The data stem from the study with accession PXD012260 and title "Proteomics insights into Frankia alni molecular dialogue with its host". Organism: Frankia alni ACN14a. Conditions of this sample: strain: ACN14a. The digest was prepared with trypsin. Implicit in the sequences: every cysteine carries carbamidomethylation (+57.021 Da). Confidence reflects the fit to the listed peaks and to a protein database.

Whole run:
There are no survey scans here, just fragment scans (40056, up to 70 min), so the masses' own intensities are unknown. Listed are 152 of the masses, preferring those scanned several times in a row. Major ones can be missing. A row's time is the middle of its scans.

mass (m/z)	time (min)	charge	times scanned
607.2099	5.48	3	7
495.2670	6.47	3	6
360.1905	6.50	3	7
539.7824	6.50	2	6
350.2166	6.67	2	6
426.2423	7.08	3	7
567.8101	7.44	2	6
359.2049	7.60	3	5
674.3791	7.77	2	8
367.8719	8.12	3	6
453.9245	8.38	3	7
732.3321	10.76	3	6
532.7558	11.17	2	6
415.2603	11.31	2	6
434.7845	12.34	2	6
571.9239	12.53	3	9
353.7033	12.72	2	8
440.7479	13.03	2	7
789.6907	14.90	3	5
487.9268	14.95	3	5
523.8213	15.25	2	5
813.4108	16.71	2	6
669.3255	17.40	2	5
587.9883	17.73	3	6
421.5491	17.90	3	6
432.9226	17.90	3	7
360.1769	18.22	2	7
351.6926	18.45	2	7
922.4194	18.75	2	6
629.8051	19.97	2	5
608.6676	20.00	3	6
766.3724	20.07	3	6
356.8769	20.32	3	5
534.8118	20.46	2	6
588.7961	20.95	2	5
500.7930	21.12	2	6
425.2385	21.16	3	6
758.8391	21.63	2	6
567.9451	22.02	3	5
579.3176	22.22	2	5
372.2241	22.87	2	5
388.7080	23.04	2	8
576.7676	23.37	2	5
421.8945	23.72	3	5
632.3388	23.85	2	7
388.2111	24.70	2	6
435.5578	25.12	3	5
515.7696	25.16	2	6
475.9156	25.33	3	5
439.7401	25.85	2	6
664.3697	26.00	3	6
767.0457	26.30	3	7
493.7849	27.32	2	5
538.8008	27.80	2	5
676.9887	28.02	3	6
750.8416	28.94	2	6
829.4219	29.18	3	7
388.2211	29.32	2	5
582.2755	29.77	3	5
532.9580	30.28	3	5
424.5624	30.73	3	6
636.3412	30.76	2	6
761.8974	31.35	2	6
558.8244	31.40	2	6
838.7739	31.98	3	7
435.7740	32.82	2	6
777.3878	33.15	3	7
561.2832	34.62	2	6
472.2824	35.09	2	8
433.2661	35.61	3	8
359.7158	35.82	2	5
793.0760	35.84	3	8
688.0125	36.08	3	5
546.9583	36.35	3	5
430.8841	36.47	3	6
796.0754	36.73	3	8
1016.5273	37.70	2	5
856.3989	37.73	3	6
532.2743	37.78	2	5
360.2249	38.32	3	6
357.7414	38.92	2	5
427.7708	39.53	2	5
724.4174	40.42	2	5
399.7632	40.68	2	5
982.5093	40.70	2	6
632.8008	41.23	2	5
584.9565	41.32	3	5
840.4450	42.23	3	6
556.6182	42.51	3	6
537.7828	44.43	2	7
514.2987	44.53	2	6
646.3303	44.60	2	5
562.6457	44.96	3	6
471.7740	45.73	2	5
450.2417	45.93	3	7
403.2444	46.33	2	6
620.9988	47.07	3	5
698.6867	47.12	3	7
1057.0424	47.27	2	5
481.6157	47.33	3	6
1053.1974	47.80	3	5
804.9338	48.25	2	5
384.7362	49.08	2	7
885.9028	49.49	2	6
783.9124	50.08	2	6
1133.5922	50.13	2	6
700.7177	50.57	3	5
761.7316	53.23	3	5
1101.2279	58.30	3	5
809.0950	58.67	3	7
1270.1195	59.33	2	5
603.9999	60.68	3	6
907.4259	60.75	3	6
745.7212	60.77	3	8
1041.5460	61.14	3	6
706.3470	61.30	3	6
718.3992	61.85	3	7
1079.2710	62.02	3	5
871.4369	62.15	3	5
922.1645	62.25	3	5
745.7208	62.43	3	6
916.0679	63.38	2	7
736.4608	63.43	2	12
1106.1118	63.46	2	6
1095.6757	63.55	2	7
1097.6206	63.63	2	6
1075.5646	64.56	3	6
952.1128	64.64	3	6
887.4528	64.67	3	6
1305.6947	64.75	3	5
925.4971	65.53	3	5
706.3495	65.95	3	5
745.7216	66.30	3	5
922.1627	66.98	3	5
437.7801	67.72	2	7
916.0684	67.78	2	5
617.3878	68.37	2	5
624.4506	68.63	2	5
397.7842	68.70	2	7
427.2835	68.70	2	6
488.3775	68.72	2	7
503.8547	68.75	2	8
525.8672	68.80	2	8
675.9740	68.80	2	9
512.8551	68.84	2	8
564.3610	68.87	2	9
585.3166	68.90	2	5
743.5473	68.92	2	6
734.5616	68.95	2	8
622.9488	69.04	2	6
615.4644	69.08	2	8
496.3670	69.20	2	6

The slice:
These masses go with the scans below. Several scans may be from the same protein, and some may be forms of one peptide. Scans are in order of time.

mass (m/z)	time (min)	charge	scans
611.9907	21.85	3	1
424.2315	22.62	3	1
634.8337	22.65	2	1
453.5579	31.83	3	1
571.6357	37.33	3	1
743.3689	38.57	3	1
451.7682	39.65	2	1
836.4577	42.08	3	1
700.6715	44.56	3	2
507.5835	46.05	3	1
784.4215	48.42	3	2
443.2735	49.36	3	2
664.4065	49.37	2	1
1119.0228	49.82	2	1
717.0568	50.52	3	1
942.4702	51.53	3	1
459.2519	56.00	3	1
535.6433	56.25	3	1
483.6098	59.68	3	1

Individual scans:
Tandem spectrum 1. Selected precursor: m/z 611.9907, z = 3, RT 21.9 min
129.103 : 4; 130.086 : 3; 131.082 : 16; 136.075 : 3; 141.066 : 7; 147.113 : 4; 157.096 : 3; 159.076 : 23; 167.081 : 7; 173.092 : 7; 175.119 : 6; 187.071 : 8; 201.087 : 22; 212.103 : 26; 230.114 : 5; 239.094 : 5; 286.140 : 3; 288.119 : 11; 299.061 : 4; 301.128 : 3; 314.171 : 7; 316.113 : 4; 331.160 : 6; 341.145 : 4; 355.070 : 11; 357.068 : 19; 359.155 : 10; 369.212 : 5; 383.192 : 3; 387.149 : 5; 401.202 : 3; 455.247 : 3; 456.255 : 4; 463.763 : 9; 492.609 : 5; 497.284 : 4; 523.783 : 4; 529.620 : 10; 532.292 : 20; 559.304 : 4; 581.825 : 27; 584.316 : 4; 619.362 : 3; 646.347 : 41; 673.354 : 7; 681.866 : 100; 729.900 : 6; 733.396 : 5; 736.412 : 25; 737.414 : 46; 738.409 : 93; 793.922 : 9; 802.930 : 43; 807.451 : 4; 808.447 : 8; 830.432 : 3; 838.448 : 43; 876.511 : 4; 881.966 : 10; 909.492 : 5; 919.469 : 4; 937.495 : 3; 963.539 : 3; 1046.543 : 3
Candidates:
#1 ASAELAEVHSVRQPSPR - very high, 99%
From: UTP--glucose-1-phosphate uridylyltransferase (galU, Q0RC10)
Annotation: 681.87 -> y12++, 738.41 -> y13++, 802.93 -> y14++, 838.45 -> y15++, 646.35 -> y11++, 581.83 -> y10++, 212.10 -> b3-H2O+, 159.08 -> b2+, 201.09 -> int AE, 532.29 -> y9++, 131.08 -> a2+, 288.12 -> int SAE, 359.16 -> b4+, 881.97 -> y16++, 793.92 -> y14-H2O++, 463.76 -> y8++, 673.35 -> y12-NH3++, 173.09 -> int AE-CO, 314.17 -> int AEL, 141.07 -> b2-H2O+, 729.90 -> y13-NH3++, 331.16 -> a4+, 175.12 -> y1+, 909.49 -> y8-NH3+, 230.11 -> b3+, 559.30 -> y15+++, 456.26 -> y4+, 341.15 -> b4-H2O+, 523.78 -> y9-NH3++, 584.32 -> y5+, 455.25 -> y8-NH3++, 830.43 -> b16++, 1046.54 -> y9-NH3+, 401.20 -> int SAEL

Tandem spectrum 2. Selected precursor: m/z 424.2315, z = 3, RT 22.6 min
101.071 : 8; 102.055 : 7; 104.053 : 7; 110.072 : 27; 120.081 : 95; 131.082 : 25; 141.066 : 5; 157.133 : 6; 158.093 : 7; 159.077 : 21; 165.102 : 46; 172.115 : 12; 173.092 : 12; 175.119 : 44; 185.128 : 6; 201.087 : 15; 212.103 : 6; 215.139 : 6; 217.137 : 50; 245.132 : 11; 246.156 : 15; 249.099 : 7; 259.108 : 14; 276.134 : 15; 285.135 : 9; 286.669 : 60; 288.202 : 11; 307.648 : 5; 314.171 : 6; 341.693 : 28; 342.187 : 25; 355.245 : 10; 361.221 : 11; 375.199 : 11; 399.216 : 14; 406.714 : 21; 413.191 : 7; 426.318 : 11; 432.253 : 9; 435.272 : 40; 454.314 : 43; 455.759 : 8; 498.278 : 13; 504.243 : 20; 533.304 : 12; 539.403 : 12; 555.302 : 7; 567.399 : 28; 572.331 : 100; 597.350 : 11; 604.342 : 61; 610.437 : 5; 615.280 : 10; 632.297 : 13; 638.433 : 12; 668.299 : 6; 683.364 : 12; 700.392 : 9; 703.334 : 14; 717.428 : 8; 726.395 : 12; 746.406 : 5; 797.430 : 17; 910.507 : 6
Candidates:
#1 ASAELAEVHSVR selected as M+2 - high, 90%
From: UTP--glucose-1-phosphate uridylyltransferase (galU, Q0RC10)
Annotation: 175.12 -> y1+, 110.07 -> Imm-H, 131.08 -> a2+, 159.08 -> b2+, 797.43 -> y7+, 399.22 -> y7++, 498.28 -> y4+, 726.40 -> y6+, 361.22 -> y3+, 597.35 -> y5+, 455.76 -> y8++, 102.06 -> Imm-E, 158.09 -> y1-NH3+, 910.51 -> y8+, 212.10 -> b3-H2O+, 141.07 -> b2-H2O+

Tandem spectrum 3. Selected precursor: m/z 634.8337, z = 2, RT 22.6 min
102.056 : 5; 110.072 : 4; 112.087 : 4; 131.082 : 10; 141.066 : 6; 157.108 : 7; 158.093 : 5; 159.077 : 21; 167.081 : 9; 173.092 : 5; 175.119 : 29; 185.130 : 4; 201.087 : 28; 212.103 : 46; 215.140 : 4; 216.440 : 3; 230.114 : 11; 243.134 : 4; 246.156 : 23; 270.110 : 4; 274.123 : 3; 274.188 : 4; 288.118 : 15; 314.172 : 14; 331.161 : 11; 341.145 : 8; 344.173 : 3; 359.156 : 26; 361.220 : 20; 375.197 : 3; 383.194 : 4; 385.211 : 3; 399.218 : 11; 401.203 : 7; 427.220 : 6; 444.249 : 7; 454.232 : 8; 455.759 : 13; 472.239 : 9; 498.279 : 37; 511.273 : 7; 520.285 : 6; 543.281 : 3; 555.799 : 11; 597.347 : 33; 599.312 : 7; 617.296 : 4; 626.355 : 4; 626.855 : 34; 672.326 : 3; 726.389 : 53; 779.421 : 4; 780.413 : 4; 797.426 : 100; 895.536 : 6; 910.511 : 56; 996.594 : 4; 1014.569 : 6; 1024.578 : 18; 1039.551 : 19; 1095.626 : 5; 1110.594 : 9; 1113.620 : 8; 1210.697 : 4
Against scan 1, this peptide measures about 565.30 Da lighter. The peaks in common include that scan's b2+, b3+, b4+ and y1+. Moved by the same mass, divided by the ion's charge: scan 1's y12++ to 399.22 (y7++ here), y13++ to 455.76 (y8++ here), y14++ to 520.29 (y9++ here), y15++ to 555.80 (y10++ here), y16++ to 599.31 (y11++ here).
Candidates:
#1 ASAELAEVHSVR - very high, 99%
From: UTP--glucose-1-phosphate uridylyltransferase (galU, Q0RC10)
Annotation: 797.43 -> y7+, 910.51 -> y8+, 726.39 -> y6+, 212.10 -> b3-H2O+, 498.28 -> y4+, 597.35 -> y5+, 175.12 -> y1+, 201.09 -> int AE, 359.16 -> b4+, 159.08 -> b2+, 361.22 -> y3+, 1039.55 -> y9+, 288.12 -> int SAE, 314.17 -> int AEL, 455.76 -> y8++, 331.16 -> a4+, 399.22 -> y7++, 230.11 -> b3+, 555.80 -> y10++, 131.08 -> a2+, 472.24 -> b5+, 1110.59 -> y10+, 454.23 -> b5-H2O+, 341.15 -> b4-H2O+, 599.31 -> y11++, 157.11 -> y1-H2O+, 511.27 -> y9-H2O++, 444.25 -> a5+, 401.20 -> int SAEL, 141.07 -> b2-H2O+, 520.29 -> y9++, 102.06 -> Imm-E, 173.09 -> int AE-CO, 158.09 -> y1-NH3+, 185.13 -> int LA, 243.13 -> int EL, 112.09 -> Imm-R-NH3, 110.07 -> Imm-H, 215.14 -> int EL-CO, 779.42 -> y7-H2O+, 274.19 -> y2+, 270.11 -> int SAE-H2O, 672.33 -> b7+, 385.21 -> int AELA, 543.28 -> b6+
Probably co-isolated: RVVVLAQEEAR/2 at m/z 635.37, with 246.16 -> y2+, 375.20 -> y3+, 895.54 -> b8+, 1024.58 -> b9+, 1113.62 -> y10+

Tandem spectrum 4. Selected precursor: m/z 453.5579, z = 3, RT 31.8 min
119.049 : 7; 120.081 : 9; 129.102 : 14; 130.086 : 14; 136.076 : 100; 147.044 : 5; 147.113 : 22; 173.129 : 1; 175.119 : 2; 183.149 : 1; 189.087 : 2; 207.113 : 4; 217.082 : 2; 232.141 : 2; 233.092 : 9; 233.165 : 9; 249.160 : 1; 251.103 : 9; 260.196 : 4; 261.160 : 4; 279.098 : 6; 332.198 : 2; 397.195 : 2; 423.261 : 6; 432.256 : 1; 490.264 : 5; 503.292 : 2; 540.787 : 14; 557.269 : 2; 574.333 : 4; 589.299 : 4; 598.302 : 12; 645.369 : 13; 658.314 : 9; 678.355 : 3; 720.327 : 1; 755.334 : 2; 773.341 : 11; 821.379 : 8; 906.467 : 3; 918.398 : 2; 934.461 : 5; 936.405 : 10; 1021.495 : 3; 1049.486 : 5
Candidates:
#1 YDTGDRIDYLK - very high, 99%
From: UTP--glucose-1-phosphate uridylyltransferase (galU, Q0RC10)
Annotation: 136.08 -> Imm-Y, 147.11 -> y1+, 129.10 -> y1-H2O+, 130.09 -> y1-NH3+, 540.79 -> y9++, 598.30 -> y10++, 936.41 -> b8+, 251.10 -> a2+, 821.38 -> b7+, 279.10 -> b2+, 423.26 -> y3+, 490.26 -> y8++, 260.20 -> y2+, 589.30 -> y10-H2O++, 918.40 -> b8-H2O+, 189.09 -> int DT-CO, 217.08 -> int DT
Probably co-isolated: FLAAAVSAR/2 at m/z 453.26, with 175.12 -> y1+, 261.16 -> b2+, 332.20 -> b3+, 432.26 -> y4+, 503.29 -> y5+, 574.33 -> y6+, 645.37 -> y7+

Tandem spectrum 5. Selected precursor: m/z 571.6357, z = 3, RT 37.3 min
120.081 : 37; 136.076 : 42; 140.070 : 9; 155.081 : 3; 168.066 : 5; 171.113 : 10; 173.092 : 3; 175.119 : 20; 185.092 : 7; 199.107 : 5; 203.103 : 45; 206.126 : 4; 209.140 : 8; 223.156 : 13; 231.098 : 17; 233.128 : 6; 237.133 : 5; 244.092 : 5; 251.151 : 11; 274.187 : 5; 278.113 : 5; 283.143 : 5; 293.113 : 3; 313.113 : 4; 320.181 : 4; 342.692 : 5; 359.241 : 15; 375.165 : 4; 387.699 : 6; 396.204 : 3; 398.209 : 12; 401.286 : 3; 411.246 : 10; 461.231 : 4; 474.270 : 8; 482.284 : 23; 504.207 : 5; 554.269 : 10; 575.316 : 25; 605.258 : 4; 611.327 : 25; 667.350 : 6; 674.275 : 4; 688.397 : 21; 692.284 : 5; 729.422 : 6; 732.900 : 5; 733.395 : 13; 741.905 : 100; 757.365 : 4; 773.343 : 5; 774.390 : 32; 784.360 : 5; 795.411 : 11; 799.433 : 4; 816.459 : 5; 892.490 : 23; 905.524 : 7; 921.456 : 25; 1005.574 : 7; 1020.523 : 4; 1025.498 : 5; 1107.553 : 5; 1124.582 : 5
Candidates:
#1 TEPGRGGEIQITDALR - very high, 99%
From: UTP--glucose-1-phosphate uridylyltransferase (galU, Q0RC10)
Annotation: 741.91 -> y14++, 203.10 -> a2+, 575.32 -> y5+, 688.40 -> y6+, 175.12 -> y1+, 231.10 -> b2+, 359.24 -> y3+, 733.40 -> y14-NH3++, 554.27 -> int PGRGGE, 474.27 -> y4+, 816.46 -> y7+, 1025.50 -> b10+, 784.36 -> b8+, 244.09 -> int GGE, 732.90 -> y14-H2O++, 799.43 -> y7-NH3+
Probably co-isolated: TPYNESVFYEAHVR/3 at m/z 571.27, with 199.11 -> b2+, 274.19 -> y2+, 411.25 -> y3+, 482.28 -> y4+, 605.26 -> b5+, 611.33 -> y5+, 774.39 -> y6+, 921.46 -> y7+, 1020.52 -> y8+, 1107.55 -> y9+

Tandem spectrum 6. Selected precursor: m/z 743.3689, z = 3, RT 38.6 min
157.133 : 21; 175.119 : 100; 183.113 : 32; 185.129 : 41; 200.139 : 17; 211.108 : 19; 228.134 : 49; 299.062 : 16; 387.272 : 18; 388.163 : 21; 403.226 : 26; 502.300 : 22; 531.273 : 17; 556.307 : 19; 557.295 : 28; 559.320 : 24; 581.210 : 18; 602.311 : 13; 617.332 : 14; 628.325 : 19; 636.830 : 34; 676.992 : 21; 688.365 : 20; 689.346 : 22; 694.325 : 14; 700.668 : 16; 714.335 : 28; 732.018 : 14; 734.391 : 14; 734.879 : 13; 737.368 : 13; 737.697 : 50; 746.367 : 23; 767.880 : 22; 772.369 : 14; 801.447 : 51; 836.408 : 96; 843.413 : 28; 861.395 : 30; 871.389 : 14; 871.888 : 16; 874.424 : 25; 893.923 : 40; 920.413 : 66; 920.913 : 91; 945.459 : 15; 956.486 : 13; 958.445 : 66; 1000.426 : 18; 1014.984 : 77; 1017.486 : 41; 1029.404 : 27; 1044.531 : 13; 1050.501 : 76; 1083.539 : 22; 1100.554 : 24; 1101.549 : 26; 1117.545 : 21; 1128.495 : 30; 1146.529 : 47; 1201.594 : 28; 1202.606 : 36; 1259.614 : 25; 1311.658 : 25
Candidates:
#1 KAIEDHFDREADIEAALER - very high, 99%
From: UTP--glucose-1-phosphate uridylyltransferase (galU, Q0RC10)
Annotation: 175.12 -> y1+, 836.41 -> y14++, 1014.98 -> y17++, 1050.50 -> y18++, 958.45 -> y16++, 801.45 -> y7+, 737.70 -> precursor-NH3+++, 185.13 -> int AI, 893.92 -> y15++, 636.83 -> y11++, 183.11 -> b2-NH3+, 714.34 -> b12++, 557.30 -> b5+, 559.32 -> y5+, 767.88 -> y13++, 157.13 -> int AI-CO, 676.99 -> y17+++, 688.37 -> y6+, 200.14 -> b2+, 700.67 -> y18+++, 737.37 -> precursor-H2O+++
Probably co-isolated: LNCPCGEHIEGVDEDDLVR/3 at m/z 743.00, with 228.13 -> b2+, 387.27 -> y3+, 388.16 -> b3+, 502.30 -> y4+, 746.37 -> y6+, 861.40 -> y7+, 1017.49 -> y9+, 1146.53 -> y10+, 1259.61 -> y11+

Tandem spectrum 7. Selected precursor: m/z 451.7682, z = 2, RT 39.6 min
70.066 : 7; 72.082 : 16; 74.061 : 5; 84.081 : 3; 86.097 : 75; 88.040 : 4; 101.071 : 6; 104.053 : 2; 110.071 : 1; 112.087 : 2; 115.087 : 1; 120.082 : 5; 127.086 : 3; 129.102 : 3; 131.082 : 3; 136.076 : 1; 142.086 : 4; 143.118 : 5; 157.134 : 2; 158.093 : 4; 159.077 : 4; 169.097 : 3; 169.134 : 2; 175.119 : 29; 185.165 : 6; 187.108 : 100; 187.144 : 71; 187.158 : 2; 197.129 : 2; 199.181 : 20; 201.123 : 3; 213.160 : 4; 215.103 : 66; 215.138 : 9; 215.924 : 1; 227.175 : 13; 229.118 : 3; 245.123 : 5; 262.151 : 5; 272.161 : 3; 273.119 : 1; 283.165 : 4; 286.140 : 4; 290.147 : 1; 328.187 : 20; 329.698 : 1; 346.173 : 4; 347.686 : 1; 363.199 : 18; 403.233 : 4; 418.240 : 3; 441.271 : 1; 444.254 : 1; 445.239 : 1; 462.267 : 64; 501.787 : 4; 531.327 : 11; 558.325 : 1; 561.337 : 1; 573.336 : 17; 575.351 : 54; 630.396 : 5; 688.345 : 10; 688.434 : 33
Candidates:
#1 DVLLVTSR - very high, 99%
From: UTP--glucose-1-phosphate uridylyltransferase (galU, Q0RC10)
Annotation: 187.11 -> a2+, 86.10 -> Imm-L/I, 215.10 -> b2+, 462.27 -> y4+, 575.35 -> y5+, 688.43 -> y6+, 175.12 -> y1+, 328.19 -> b3+, 199.18 -> int LL-CO, 363.20 -> y3+, 72.08 -> Imm-V, 227.18 -> int LL, 185.17 -> int VL-CO, 262.15 -> y2+, 245.12 -> y2-NH3+, 74.06 -> Imm-T, 158.09 -> y1-NH3+, 346.17 -> y3-NH3+, 213.16 -> int VL, 88.04 -> a1+, 201.12 -> int VT, 112.09 -> Imm-R-NH3, 445.24 -> y4-NH3+, 444.25 -> y4-H2O+, 441.27 -> b4+, 558.33 -> y5-NH3+

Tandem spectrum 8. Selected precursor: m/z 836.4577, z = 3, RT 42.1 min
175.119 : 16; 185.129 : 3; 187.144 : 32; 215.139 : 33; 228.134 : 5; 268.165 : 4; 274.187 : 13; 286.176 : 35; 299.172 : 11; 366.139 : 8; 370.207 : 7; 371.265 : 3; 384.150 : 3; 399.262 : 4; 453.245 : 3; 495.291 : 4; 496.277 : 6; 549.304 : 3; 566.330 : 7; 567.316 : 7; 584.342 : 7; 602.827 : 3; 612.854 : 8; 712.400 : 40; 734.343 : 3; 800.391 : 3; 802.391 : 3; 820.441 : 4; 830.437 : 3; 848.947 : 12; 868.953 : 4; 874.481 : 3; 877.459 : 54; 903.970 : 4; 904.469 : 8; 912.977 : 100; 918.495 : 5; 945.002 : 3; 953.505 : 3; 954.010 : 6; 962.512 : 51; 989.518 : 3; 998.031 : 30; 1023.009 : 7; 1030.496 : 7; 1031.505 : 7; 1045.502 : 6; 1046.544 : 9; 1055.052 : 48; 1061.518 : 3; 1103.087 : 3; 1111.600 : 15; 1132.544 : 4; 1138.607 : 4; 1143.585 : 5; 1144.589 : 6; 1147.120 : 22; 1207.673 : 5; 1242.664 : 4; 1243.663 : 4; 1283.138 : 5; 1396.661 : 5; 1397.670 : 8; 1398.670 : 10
Candidates:
#1 TLALNAVAGGTDAQPVHGVVFTGRR - very high, 99%
From: UTP--glucose-1-phosphate uridylyltransferase (galU, Q0RC10)
Annotation: 912.98 -> y18++, 877.46 -> y17++, 962.51 -> y19++, 1055.05 -> y21++, 712.40 -> y13++, 286.18 -> b3+, 215.14 -> b2+, 187.14 -> a2+, 998.03 -> y20++, 1147.12 -> y23++, 175.12 -> y1+, 1111.60 -> y22++, 848.95 -> y16++, 299.17 -> int ALN, 1046.54 -> y21-NH3++, 904.47 -> y18-NH3++, 612.85 -> y11++, 567.32 -> b6-NH3+, 370.21 -> int ALNA, 584.34 -> b6+, 566.33 -> b6-H2O+, 496.28 -> b5-NH3+, 954.01 -> y19-H2O++ 13C, 228.13 -> int LN, 1207.67 -> y11-NH3+, 868.95 -> y17-NH3++, 903.97 -> y18-H2O++, 820.44 -> y15++, 1138.61 -> y23-NH3++, 399.26 -> b4+, 268.17 -> b3-H2O+, 495.29 -> b5-H2O+, 185.13 -> int LA, 1103.09 -> y22-NH3++, 371.27 -> a4+, 989.52 -> y20-NH3++, 953.51 -> y19-H2O++

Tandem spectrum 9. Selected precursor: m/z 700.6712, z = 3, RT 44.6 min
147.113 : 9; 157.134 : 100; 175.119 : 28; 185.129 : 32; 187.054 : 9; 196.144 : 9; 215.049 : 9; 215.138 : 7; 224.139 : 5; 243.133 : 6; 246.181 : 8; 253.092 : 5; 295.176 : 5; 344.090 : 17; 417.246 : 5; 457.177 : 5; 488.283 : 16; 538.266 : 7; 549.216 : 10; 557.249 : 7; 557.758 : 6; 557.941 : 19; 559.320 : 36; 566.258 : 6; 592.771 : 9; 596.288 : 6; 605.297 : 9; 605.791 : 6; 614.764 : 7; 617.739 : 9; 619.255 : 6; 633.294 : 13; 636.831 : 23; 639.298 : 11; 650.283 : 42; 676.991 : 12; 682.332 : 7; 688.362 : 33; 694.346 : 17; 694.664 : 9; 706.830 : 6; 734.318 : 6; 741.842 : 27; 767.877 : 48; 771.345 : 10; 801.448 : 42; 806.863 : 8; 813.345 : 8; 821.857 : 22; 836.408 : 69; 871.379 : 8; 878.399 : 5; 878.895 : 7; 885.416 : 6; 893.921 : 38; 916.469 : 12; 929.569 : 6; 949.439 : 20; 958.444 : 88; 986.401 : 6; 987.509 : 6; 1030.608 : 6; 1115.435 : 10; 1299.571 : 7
Compared with scan 6, the neutral mass is about 128.09 Da lighter. Recurring here: that scan's y6+, y7+, y11++, y13++, y14++, y15++, y16++ and y17+++. Moved by the same mass, divided by the ion's charge: that scan's b12++ to 650.28 (b11++ here).
Candidates:
#1 AIEDHFDREADIEAALER - very high, 99%
From: UTP--glucose-1-phosphate uridylyltransferase (galU, Q0RC10)
Annotation: 157.13 -> a2+, 958.44 -> y16++, 836.41 -> y14++, 767.88 -> y13++, 801.45 -> y7+, 650.28 -> b11++, 893.92 -> y15++, 559.32 -> y5+, 688.36 -> y6+, 185.13 -> b2+, 175.12 -> y1+, 636.83 -> y11++, 949.44 -> y16-H2O++, 694.35 -> y12++, 488.28 -> y4+, 676.99 -> y17+++, 916.47 -> y8+, 639.30 -> y16+++, 771.35 -> b13++, 592.77 -> b10++, 694.66 -> precursor-H2O+++, 806.86 -> b14++, 215.14 -> int IE-CO, 557.25 -> b9++, 538.27 -> a5+, 1299.57 -> b11+, 566.26 -> b5+, 243.13 -> int IE, 885.42 -> y15-NH3++, 706.83 -> b12++, 987.51 -> y9+, 253.09 -> int DH, 417.25 -> y3+

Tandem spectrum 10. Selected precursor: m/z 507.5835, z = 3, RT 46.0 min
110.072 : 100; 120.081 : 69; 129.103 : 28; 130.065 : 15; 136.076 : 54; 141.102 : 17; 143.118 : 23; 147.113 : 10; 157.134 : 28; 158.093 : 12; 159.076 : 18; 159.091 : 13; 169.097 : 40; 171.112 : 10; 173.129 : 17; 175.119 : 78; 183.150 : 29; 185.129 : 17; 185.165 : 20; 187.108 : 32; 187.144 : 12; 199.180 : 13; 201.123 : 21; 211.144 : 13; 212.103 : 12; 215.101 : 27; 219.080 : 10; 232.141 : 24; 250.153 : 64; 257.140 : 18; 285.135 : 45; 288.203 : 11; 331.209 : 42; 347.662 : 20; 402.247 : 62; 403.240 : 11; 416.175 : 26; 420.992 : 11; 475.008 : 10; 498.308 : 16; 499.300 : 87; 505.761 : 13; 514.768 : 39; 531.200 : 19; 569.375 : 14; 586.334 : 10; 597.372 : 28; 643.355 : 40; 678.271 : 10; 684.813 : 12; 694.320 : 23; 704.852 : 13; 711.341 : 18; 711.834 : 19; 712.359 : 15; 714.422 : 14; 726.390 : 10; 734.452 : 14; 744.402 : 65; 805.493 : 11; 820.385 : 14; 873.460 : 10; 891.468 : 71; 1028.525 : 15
Candidates:
#1 VDMFHFTGSPAVGR - very high, 99%
From: Aldehyde dehydrogenase, an ethanol-utilization protein (Second step) (FRAAL2632, Q0RMH3)
Annotation: 110.07 -> Imm-H, 499.30 -> y5+, 175.12 -> y1+, 891.47 -> y9+, 120.08 -> Imm-F, 744.40 -> y8+, 250.15 -> y5++, 402.25 -> y4+, 285.14 -> int FH, 331.21 -> y3+, 643.36 -> y7+, 169.10 -> int PA, 514.77 -> y10++, 187.11 -> a2+, 215.10 -> b2+, 416.18 -> int MFH, 232.14 -> y2+, 143.12 -> int AV-CO, 531.20 -> int DMFH, 711.34 -> y13++, 257.14 -> int FH-CO, 159.08 -> int TG, 141.10 -> int PA-CO, 1028.53 -> y10+, 505.76 -> y10-H2O++, 158.09 -> y1-NH3+, 873.46 -> y9-H2O+, 586.33 -> y6+, 726.39 -> y8-H2O+, 171.11 -> int AV

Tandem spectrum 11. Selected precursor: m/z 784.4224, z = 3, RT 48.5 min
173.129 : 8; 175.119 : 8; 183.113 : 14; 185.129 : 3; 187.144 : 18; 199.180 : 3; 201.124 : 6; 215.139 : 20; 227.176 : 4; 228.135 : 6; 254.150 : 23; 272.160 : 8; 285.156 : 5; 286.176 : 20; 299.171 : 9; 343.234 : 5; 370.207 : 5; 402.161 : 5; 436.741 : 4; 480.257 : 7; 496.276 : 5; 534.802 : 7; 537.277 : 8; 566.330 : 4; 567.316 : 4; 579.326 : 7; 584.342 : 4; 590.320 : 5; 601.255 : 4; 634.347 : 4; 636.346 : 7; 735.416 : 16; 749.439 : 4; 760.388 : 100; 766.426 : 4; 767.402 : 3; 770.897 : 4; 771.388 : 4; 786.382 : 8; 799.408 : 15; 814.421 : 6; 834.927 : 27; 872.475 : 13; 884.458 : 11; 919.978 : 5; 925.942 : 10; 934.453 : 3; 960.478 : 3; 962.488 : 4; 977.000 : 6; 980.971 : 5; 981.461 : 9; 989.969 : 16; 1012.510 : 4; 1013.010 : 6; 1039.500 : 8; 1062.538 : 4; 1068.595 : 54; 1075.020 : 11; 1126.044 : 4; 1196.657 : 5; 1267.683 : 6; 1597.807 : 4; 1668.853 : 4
Compared with scan 8, the neutral mass is about 156.11 Da lighter. Shared peaks include scan 8's b2+, b3+, b6+ and y1+. Moved by the same mass, divided by the ion's charge: that scan's y11++ to 534.80 (y10++ here), y13++ to 634.35 (y12++ here), y16++ to 770.90 (y15++ here), y17++ to 799.41 (y16++ here), y18++ to 834.93 (y17++ here).
Candidates:
#1 TLALNAVAGGTDAQPVHGVVFTGR - very high, 99%
From: UTP--glucose-1-phosphate uridylyltransferase (galU, Q0RC10)
Annotation: 1068.60 -> y10+, 834.93 -> y17++, 215.14 -> b2+, 286.18 -> b3+, 187.14 -> a2+, 735.42 -> y7+, 799.41 -> y16++, 872.48 -> y8+, 884.46 -> y18++, 299.17 -> int ALN, 175.12 -> y1+, 534.80 -> y10++, 480.26 -> y4+, 579.33 -> y5+, 977.00 -> y20++, 228.14 -> int LN, 1267.68 -> y12+, 496.28 -> b5-NH3+, 1196.66 -> y11+, 919.98 -> y19++, 370.21 -> int ALNA, 285.16 -> int NAV, 590.32 -> y11-NH3++, 436.74 -> y8++, 567.32 -> b6-NH3+, 770.90 -> y15++, 1668.85 -> y17+, 566.33 -> b6-H2O+, 1597.81 -> y16+, 634.35 -> y12++, 584.34 -> b6+, 185.13 -> int LA

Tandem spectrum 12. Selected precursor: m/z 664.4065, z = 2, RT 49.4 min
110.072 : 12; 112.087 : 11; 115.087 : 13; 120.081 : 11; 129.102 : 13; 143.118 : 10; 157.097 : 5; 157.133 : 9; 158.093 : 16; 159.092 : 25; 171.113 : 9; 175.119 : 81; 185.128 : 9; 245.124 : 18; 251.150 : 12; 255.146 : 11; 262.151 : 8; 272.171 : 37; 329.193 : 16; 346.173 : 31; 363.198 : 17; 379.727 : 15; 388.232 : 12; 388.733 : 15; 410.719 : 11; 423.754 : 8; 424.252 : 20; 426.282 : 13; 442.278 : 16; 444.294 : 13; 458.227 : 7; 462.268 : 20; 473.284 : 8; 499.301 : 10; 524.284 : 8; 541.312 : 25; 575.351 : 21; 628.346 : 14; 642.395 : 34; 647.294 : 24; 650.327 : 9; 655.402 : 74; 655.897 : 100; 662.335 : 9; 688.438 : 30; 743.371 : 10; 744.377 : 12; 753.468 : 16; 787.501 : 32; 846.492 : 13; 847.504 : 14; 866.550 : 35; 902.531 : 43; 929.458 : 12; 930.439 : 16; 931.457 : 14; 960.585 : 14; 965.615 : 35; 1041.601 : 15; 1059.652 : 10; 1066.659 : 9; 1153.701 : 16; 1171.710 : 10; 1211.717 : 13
Compared with scan 7, the neutral mass is about 425.28 Da heavier. The peaks in common include scan 7's y1+, y2+, y3+, y4+, y5+ and y6+. Shifted by that mass: that scan's b3+ to 753.47 (b7+ here), b4+ to 866.55 (b8+ here).
Candidates:
#1 VGLRDVLLVTSR - very high, 99%
From: UTP--glucose-1-phosphate uridylyltransferase (galU, Q0RC10)
Annotation: 655.90 -> precursor-NH3++, 175.12 -> y1+, 655.40 -> precursor-H2O++, 902.53 -> y8+, 866.55 -> b8+, 965.62 -> b9+, 787.50 -> y7+, 346.17 -> y3-NH3+, 688.44 -> y6+, 541.31 -> b5+, 575.35 -> y5+, 462.27 -> y4+, 245.12 -> y2-NH3+, 363.20 -> y3+, 753.47 -> b7+, 1153.70 -> b11+, 158.09 -> y1-NH3+, 1041.60 -> y9-NH3+, 426.28 -> b4+, 1211.72 -> y11-NH3+, 129.10 -> a2+, 112.09 -> Imm-R-NH3, 143.12 -> int GL-CO, 1171.71 -> y10+, 1066.66 -> b10+, 171.11 -> int GL, 524.28 -> b5-NH3+, 262.15 -> y2+, 157.10 -> b2+

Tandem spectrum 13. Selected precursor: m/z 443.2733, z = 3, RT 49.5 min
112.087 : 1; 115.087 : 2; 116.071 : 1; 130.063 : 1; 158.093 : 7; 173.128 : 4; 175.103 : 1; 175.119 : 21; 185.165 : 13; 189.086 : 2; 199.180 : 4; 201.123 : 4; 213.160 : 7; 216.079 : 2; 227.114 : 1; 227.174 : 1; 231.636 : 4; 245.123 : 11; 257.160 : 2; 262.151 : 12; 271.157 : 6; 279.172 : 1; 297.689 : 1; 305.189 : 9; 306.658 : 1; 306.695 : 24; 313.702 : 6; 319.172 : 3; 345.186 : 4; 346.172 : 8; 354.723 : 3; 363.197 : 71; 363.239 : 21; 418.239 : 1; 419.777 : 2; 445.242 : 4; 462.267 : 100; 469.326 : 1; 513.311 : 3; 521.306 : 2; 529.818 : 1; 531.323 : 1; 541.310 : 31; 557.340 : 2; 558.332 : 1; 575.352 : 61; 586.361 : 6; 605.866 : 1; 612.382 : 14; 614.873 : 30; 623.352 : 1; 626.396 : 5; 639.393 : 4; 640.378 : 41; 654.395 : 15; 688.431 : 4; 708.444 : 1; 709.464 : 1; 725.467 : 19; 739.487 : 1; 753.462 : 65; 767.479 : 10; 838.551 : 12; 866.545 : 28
The same neutral mass as scan 12, in a different charge state and at about the same time. Recurring here: scan 12's b7+, b8+, y1+, y2+, y3+, y4+, y5+ and y6+.
Candidates:
#1 VGLRDVLLVTSR - very high, 99%
From: UTP--glucose-1-phosphate uridylyltransferase (galU, Q0RC10)
Annotation: 462.27 -> y4+, 363.20 -> y3+, 753.46 -> b7+, 575.35 -> y5+, 640.38 -> b6+, 541.31 -> b5+, 614.87 -> y11++, 866.55 -> b8+, 175.12 -> y1+, 725.47 -> a7+, 612.38 -> a6+, 185.17 -> int VL-CO, 262.15 -> y2+, 838.55 -> a8+, 245.12 -> y2-NH3+, 346.17 -> y3-NH3+, 158.09 -> y1-NH3+, 213.16 -> int VL, 586.36 -> y10++, 271.16 -> b5++, 688.43 -> y6+, 199.18 -> int LL-CO, 231.64 -> y4++, 445.24 -> y4-NH3+, 201.12 -> int VT, 345.19 -> y3-H2O+, 173.13 -> int VT-CO, 513.31 -> a5+, 189.09 -> int TS, 557.34 -> y5-H2O+, 521.31 -> y9-NH3++, 227.17 -> int LL, 529.82 -> y9++, 605.87 -> y11-H2O++, 279.17 -> y5-H2O++, 112.09 -> Imm-R-NH3, 623.35 -> b6-NH3+

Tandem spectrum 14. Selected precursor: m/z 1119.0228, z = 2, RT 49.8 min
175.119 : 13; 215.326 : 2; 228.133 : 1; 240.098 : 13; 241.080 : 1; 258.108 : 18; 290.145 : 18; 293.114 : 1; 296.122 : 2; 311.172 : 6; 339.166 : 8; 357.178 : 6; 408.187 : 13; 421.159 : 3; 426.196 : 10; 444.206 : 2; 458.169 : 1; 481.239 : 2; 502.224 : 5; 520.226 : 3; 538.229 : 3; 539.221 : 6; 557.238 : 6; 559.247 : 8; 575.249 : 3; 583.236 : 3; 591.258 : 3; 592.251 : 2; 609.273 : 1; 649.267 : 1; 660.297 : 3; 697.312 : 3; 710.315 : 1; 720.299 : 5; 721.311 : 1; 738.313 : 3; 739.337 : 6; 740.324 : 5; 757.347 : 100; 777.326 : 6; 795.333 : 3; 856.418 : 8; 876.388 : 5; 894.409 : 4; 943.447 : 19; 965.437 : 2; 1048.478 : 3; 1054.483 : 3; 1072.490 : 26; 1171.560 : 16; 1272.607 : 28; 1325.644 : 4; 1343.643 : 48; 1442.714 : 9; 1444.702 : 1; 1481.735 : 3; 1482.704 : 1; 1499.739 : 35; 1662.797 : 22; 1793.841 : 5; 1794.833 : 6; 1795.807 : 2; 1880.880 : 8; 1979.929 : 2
Candidates:
#1 EQVSMYGVATVESVPTGPDDR - very high, 99%
From: UTP--glucose-1-phosphate uridylyltransferase (galU, Q0RC10)
Annotation: 757.35 -> y7+, 1343.64 -> y13+, 1499.74 -> y15+, 1272.61 -> y12+, 1072.49 -> y10+, 1662.80 -> y16+, 943.45 -> y9+, 290.15 -> y2+, 258.11 -> b2+, 1171.56 -> y11+, 240.10 -> b2-H2O+, 175.12 -> y1+, 426.20 -> b4-H2O+, 1442.71 -> y14+, 1880.88 -> y18+, 856.42 -> y8+, 559.25 -> y5+, 339.17 -> b3-H2O+, 357.18 -> b3+, 557.24 -> b5-H2O+, 777.33 -> b7-H2O+, 739.34 -> y7-H2O+, 1794.83 -> y17+ 13C, 740.32 -> y7-NH3+, 876.39 -> b8-H2O+, 720.30 -> b6-H2O+, 1793.84 -> y17+, 502.22 -> y4+, 894.41 -> b8+, 1325.64 -> y13-H2O+, 795.33 -> b7+, 738.31 -> b6+, 660.30 -> y6+, 1048.48 -> b10-H2O+, 575.25 -> b5+, 1481.74 -> y15-H2O+, 583.24 -> int PTGPDD, 965.44 -> b9+, 444.21 -> b4+, 1979.93 -> y19+, 1482.70 -> y15-NH3+, 710.32 -> a6+, 228.13 -> int QV, 241.08 -> b2-NH3+

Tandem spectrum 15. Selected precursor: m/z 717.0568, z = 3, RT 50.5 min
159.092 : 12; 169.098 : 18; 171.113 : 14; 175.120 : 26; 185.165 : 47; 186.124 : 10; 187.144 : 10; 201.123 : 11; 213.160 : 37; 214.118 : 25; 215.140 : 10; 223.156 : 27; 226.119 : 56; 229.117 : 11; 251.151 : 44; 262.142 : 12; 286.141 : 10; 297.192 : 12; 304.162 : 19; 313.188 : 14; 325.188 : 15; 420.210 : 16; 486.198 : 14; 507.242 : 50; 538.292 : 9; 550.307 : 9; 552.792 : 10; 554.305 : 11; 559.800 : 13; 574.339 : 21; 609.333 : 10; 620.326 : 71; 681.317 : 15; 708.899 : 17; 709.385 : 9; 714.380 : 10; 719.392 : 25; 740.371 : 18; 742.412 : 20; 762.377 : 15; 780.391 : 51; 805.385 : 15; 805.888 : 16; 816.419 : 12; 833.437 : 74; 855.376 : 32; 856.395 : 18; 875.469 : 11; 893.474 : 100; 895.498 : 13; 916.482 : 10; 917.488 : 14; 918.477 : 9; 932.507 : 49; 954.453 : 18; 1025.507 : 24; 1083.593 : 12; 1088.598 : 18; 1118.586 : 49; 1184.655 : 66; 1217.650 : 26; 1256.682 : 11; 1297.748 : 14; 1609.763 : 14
Candidates:
#1 IVAEHTEIPAGVVNVISSADK - very high, 99%
From: Aldehyde dehydrogenase, an ethanol-utilization protein (Second step) (FRAAL2632, Q0RMH3)
Annotation: 893.47 -> b8+, 833.44 -> y8+, 620.33 -> y6+, 226.12 -> int PAG, 780.39 -> b7+, 507.24 -> y5+, 1118.59 -> b11+, 932.51 -> y9+, 185.17 -> a2+, 213.16 -> b2+, 1217.65 -> b12+, 214.12 -> int VN, 719.39 -> y7+, 1088.60 -> y11+, 169.10 -> int PA, 420.21 -> y4+, 325.19 -> int PAGV, 762.38 -> b7-H2O+, 313.19 -> int VVN, 171.11 -> int VA, 559.80 -> b11++, 262.14 -> y2+, 816.42 -> y8-NH3+, 1256.68 -> y13+, 875.47 -> b8-H2O+, 201.12 -> int IS, 186.12 -> int VN-CO, 609.33 -> b12++
Probably co-isolated: VITPQPSWDVAVDADELHR/3 at m/z 716.70, with 175.12 -> y1+, 554.31 -> y4+, 740.37 -> y6+, 1025.51 -> y9+, 1609.76 -> y14+

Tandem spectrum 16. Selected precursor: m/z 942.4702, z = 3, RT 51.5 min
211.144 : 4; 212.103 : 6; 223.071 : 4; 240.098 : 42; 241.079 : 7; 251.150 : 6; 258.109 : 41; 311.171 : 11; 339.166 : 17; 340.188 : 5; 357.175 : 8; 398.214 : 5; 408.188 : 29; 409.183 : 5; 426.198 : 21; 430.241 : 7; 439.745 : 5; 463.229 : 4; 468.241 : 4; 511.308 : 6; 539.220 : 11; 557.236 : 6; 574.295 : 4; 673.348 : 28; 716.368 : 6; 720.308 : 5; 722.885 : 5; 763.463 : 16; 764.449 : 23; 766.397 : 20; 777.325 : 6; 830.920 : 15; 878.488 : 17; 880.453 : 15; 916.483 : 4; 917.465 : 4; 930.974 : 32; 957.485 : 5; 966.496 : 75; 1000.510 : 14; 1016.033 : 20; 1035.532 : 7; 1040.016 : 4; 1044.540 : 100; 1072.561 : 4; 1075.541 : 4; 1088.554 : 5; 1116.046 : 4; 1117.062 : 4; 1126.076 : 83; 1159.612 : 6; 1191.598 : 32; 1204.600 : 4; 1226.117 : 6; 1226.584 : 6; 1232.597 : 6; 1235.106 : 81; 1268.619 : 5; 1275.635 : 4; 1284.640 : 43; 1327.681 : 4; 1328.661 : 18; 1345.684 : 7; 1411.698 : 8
Compared with scan 14, this peptide measures about 588.36 Da heavier. Recurring here: scan 14's b2+ and b3+. Moved by the same mass: that scan's y1+ to 763.46 (y6+ here), y2+ to 878.49 (y7+ here), y7+ to 1345.68 (y12+ here).
Candidates:
#1 EQVSMYGVATVESVPTGPDDRYGIVR - high, 90%
From: UTP--glucose-1-phosphate uridylyltransferase (galU, Q0RC10)
Annotation: 1044.54 -> y20++, 1126.08 -> y21++, 1235.11 -> y23++, 966.50 -> y18++, 1284.64 -> y24++, 240.10 -> b2-H2O+, 258.11 -> b2+, 1191.60 -> y22++, 930.97 -> y17++, 673.35 -> y12++, 426.20 -> b4-H2O+, 766.40 -> y14++, 1016.03 -> y19++, 1328.66 -> y12-NH3+, 339.17 -> b3-H2O+, 878.49 -> y7+, 763.46 -> y6+, 830.92 -> y15++, 880.45 -> y16++, 357.18 -> b3+, 1035.53 -> y20-H2O++, 1345.68 -> y12+, 241.08 -> b2-NH3+, 557.24 -> b5-H2O+, 1226.58 -> y23-NH3++, 777.33 -> b7-H2O+, 1226.12 -> y23-H2O++, 722.89 -> y13++, 720.31 -> b6-H2O+, 957.49 -> y18-H2O++, 439.75 -> y7++, 1275.64 -> y24-H2O++, 574.30 -> y10++, 1327.68 -> y12-H2O+, 1117.06 -> y21-H2O++, 1072.56 -> y9-H2O+

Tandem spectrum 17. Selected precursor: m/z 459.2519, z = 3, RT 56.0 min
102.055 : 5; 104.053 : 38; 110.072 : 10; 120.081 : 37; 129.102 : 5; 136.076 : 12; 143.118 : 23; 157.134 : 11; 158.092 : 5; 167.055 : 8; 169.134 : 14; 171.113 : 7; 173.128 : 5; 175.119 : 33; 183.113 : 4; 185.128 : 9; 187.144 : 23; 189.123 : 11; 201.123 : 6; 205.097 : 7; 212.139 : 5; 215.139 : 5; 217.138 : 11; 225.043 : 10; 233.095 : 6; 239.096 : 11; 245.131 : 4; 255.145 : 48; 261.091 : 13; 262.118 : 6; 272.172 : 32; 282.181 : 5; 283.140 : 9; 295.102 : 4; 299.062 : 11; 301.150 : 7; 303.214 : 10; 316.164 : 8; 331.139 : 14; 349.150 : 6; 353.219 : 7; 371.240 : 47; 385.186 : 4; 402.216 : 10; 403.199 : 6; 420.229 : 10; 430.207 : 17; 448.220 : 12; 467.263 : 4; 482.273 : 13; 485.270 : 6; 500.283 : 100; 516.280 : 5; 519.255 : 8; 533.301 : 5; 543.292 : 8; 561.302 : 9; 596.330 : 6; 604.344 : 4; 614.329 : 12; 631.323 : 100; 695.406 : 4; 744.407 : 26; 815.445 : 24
Candidates:
#1 FGGSVIALMEVPR - very high, 99%
From: UTP--glucose-1-phosphate uridylyltransferase (galU, Q0RC10)
Annotation: 631.32 -> y5+, 500.28 -> y4+, 255.15 -> y2-NH3+, 371.24 -> y3+, 104.05 -> Imm-M, 120.08 -> Imm-F, 175.12 -> y1+, 272.17 -> y2+, 744.41 -> y6+, 815.45 -> y7+, 430.21 -> b5-H2O+, 331.14 -> b4-H2O+, 482.27 -> y4-H2O+, 261.09 -> int ME, 614.33 -> b7-H2O+, 448.22 -> b5+, 157.13 -> int IA-CO, 217.14 -> int LM-CO, 185.13 -> int IA, 561.30 -> b6+, 543.29 -> b6-H2O+, 316.16 -> y5++, 301.15 -> int GGSV, 205.10 -> b2+, 349.15 -> b4+, 233.10 -> int ME-CO, 262.12 -> b3+, 158.09 -> y1-NH3+, 102.06 -> Imm-E, 245.13 -> int LM

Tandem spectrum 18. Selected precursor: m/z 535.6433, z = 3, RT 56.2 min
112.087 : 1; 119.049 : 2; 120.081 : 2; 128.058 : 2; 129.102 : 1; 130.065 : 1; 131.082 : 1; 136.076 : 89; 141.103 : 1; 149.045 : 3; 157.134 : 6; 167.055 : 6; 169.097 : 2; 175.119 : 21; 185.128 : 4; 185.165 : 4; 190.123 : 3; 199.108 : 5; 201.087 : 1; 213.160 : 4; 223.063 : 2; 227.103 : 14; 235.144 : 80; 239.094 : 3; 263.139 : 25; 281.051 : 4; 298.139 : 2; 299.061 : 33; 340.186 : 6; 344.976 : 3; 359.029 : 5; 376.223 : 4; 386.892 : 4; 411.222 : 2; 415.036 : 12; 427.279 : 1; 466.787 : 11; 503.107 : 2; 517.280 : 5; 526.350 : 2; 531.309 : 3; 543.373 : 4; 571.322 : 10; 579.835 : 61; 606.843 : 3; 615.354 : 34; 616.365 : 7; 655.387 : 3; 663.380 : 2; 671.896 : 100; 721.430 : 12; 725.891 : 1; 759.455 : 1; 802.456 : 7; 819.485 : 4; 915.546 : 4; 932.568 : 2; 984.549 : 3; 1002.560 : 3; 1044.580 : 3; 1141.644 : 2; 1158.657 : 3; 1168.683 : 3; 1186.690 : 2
Candidates:
#1 YVLAPEIFEVLRR - very high, 99%
From: UTP--glucose-1-phosphate uridylyltransferase (galU, Q0RC10)
Annotation: 671.90 -> y11++, 136.08 -> Imm-Y, 235.14 -> a2+, 579.84 -> y9++, 615.35 -> y10++, 263.14 -> b2+, 175.12 -> y1+, 227.10 -> int PE, 721.43 -> y12++, 466.79 -> y7++, 571.32 -> y9-NH3++, 802.46 -> y6-NH3+, 340.19 -> int PEI, 157.13 -> int LA-CO, 199.11 -> int PE-CO, 819.49 -> y6+, 185.17 -> int VL-CO, 213.16 -> int VL, 915.55 -> y7-NH3+, 376.22 -> b3+, 185.13 -> int LA, 543.37 -> y4+, 655.39 -> y5-NH3+, 1044.58 -> y8-NH3+, 531.31 -> y8++, 1158.66 -> y9+, 606.84 -> y10-NH3++, 663.38 -> y11-NH3++, 1141.64 -> y9-NH3+, 120.08 -> Imm-F, 932.57 -> y7+, 298.14 -> int APE, 411.22 -> int LAPE, 169.10 -> int AP, 526.35 -> y4-NH3+, 112.09 -> Imm-R-NH3, 141.10 -> int AP-CO, 427.28 -> y3-NH3+

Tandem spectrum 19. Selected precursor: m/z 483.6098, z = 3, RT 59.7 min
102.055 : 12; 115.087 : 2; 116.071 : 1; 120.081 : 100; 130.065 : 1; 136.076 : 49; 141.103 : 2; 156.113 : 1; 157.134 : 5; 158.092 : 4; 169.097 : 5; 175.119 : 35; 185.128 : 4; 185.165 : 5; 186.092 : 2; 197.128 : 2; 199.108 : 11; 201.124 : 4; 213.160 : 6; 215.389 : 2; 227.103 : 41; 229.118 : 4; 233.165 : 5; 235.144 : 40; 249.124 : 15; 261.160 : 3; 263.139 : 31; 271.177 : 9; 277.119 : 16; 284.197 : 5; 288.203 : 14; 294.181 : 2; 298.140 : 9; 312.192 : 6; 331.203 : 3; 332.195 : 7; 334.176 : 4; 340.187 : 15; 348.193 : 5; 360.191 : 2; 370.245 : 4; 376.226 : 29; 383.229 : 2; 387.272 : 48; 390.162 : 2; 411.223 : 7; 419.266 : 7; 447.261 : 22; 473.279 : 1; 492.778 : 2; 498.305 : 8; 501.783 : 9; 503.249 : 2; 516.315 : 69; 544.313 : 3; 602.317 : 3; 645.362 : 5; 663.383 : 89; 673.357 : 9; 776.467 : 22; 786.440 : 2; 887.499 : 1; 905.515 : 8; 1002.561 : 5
Against scan 18, this peptide measures about 156.10 Da lighter. Shared peaks include that scan's b2+, b3+ and y1+. Shifted by that mass, divided by the ion's charge: scan 18's y4+ to 387.27 (y3+ here), y6+ to 663.38 (y5+ here), y7+ to 776.47 (y6+ here), y9+ to 1002.56 (y8+ here), y9++ to 501.78 (y8++ here).
Candidates:
#1 YVLAPEIFEVLR - very high, 99%
From: UTP--glucose-1-phosphate uridylyltransferase (galU, Q0RC10)
Annotation: 120.08 -> Imm-F, 663.38 -> y5+, 516.32 -> y4+, 136.08 -> Imm-Y, 387.27 -> y3+, 227.10 -> int PE, 235.14 -> a2+, 175.12 -> y1+, 263.14 -> b2+, 376.23 -> b3+, 776.47 -> y6+, 447.26 -> b4+, 277.12 -> int FE, 340.19 -> int PEI, 249.12 -> int FE-CO, 288.20 -> y2+, 102.06 -> Imm-E, 199.11 -> int PE-CO, 298.14 -> int APE, 501.78 -> y8++, 271.18 -> y2-NH3+, 673.36 -> b6+, 498.31 -> y4-H2O+, 905.52 -> y7+, 411.22 -> int LAPE, 332.20 -> y5++, 419.27 -> a4+, 213.16 -> int VL, 1002.56 -> y8+, 284.20 -> int VLA, 645.36 -> a6+, 169.10 -> int AP, 185.17 -> int VL-CO, 233.17 -> int IF-CO, 157.13 -> int LA-CO, 229.12 -> int EV, 185.13 -> int LA, 370.25 -> y3-NH3+, 158.09 -> y1-NH3+, 201.12 -> int EV-CO, 544.31 -> b5+, 261.16 -> int IF, 492.78 -> y8-H2O++, 786.44 -> b7+, 141.10 -> int AP-CO, 887.50 -> y7-H2O+

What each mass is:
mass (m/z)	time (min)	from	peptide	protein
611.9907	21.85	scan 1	ASAELAEVHSVRQPSPR	galU
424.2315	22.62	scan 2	ASAELAEVHSVR selected as M+2	galU
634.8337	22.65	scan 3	ASAELAEVHSVR	galU
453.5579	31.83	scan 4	YDTGDRIDYLK	galU
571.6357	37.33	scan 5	TEPGRGGEIQITDALR	galU
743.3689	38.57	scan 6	KAIEDHFDREADIEAALER	galU
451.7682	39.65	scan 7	DVLLVTSR	galU
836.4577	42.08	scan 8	TLALNAVAGGTDAQPVHGVVFTGRR	galU
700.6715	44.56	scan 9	AIEDHFDREADIEAALER	galU
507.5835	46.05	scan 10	VDMFHFTGSPAVGR	Aldehyde dehydrogenase, an ethanol-utilization protein (Second step) (Q0RMH3)
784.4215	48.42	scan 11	TLALNAVAGGTDAQPVHGVVFTGR	galU
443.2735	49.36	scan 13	VGLRDVLLVTSR	galU
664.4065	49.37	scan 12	VGLRDVLLVTSR	galU
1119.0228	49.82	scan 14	EQVSMYGVATVESVPTGPDDR	galU
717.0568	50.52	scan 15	IVAEHTEIPAGVVNVISSADK	Aldehyde dehydrogenase, an ethanol-utilization protein (Second step) (Q0RMH3)
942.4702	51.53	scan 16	EQVSMYGVATVESVPTGPDDRYGIVR	galU
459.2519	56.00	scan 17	FGGSVIALMEVPR	galU
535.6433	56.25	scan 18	YVLAPEIFEVLRR	galU
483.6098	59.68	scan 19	YVLAPEIFEVLR	galU

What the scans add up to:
- Scans 1, 2, 3, 4, 5, 6, 7, 8, 9, 11, 12, 13, 14, 16, 17, 18 and 19: 15 peptides of UTP--glucose-1-phosphate uridylyltransferase (galU, Q0RC10). These scans cover residues 47-58, 61-79, 91-107, 151-189 and 212-276 of its 310 residues.
- Scans 10 and 15: 2 peptides of Aldehyde dehydrogenase, an ethanol-utilization protein (Second step) (FRAAL2632, Q0RMH3). These scans cover residues 201-221 and 234-247 of its 496 residues.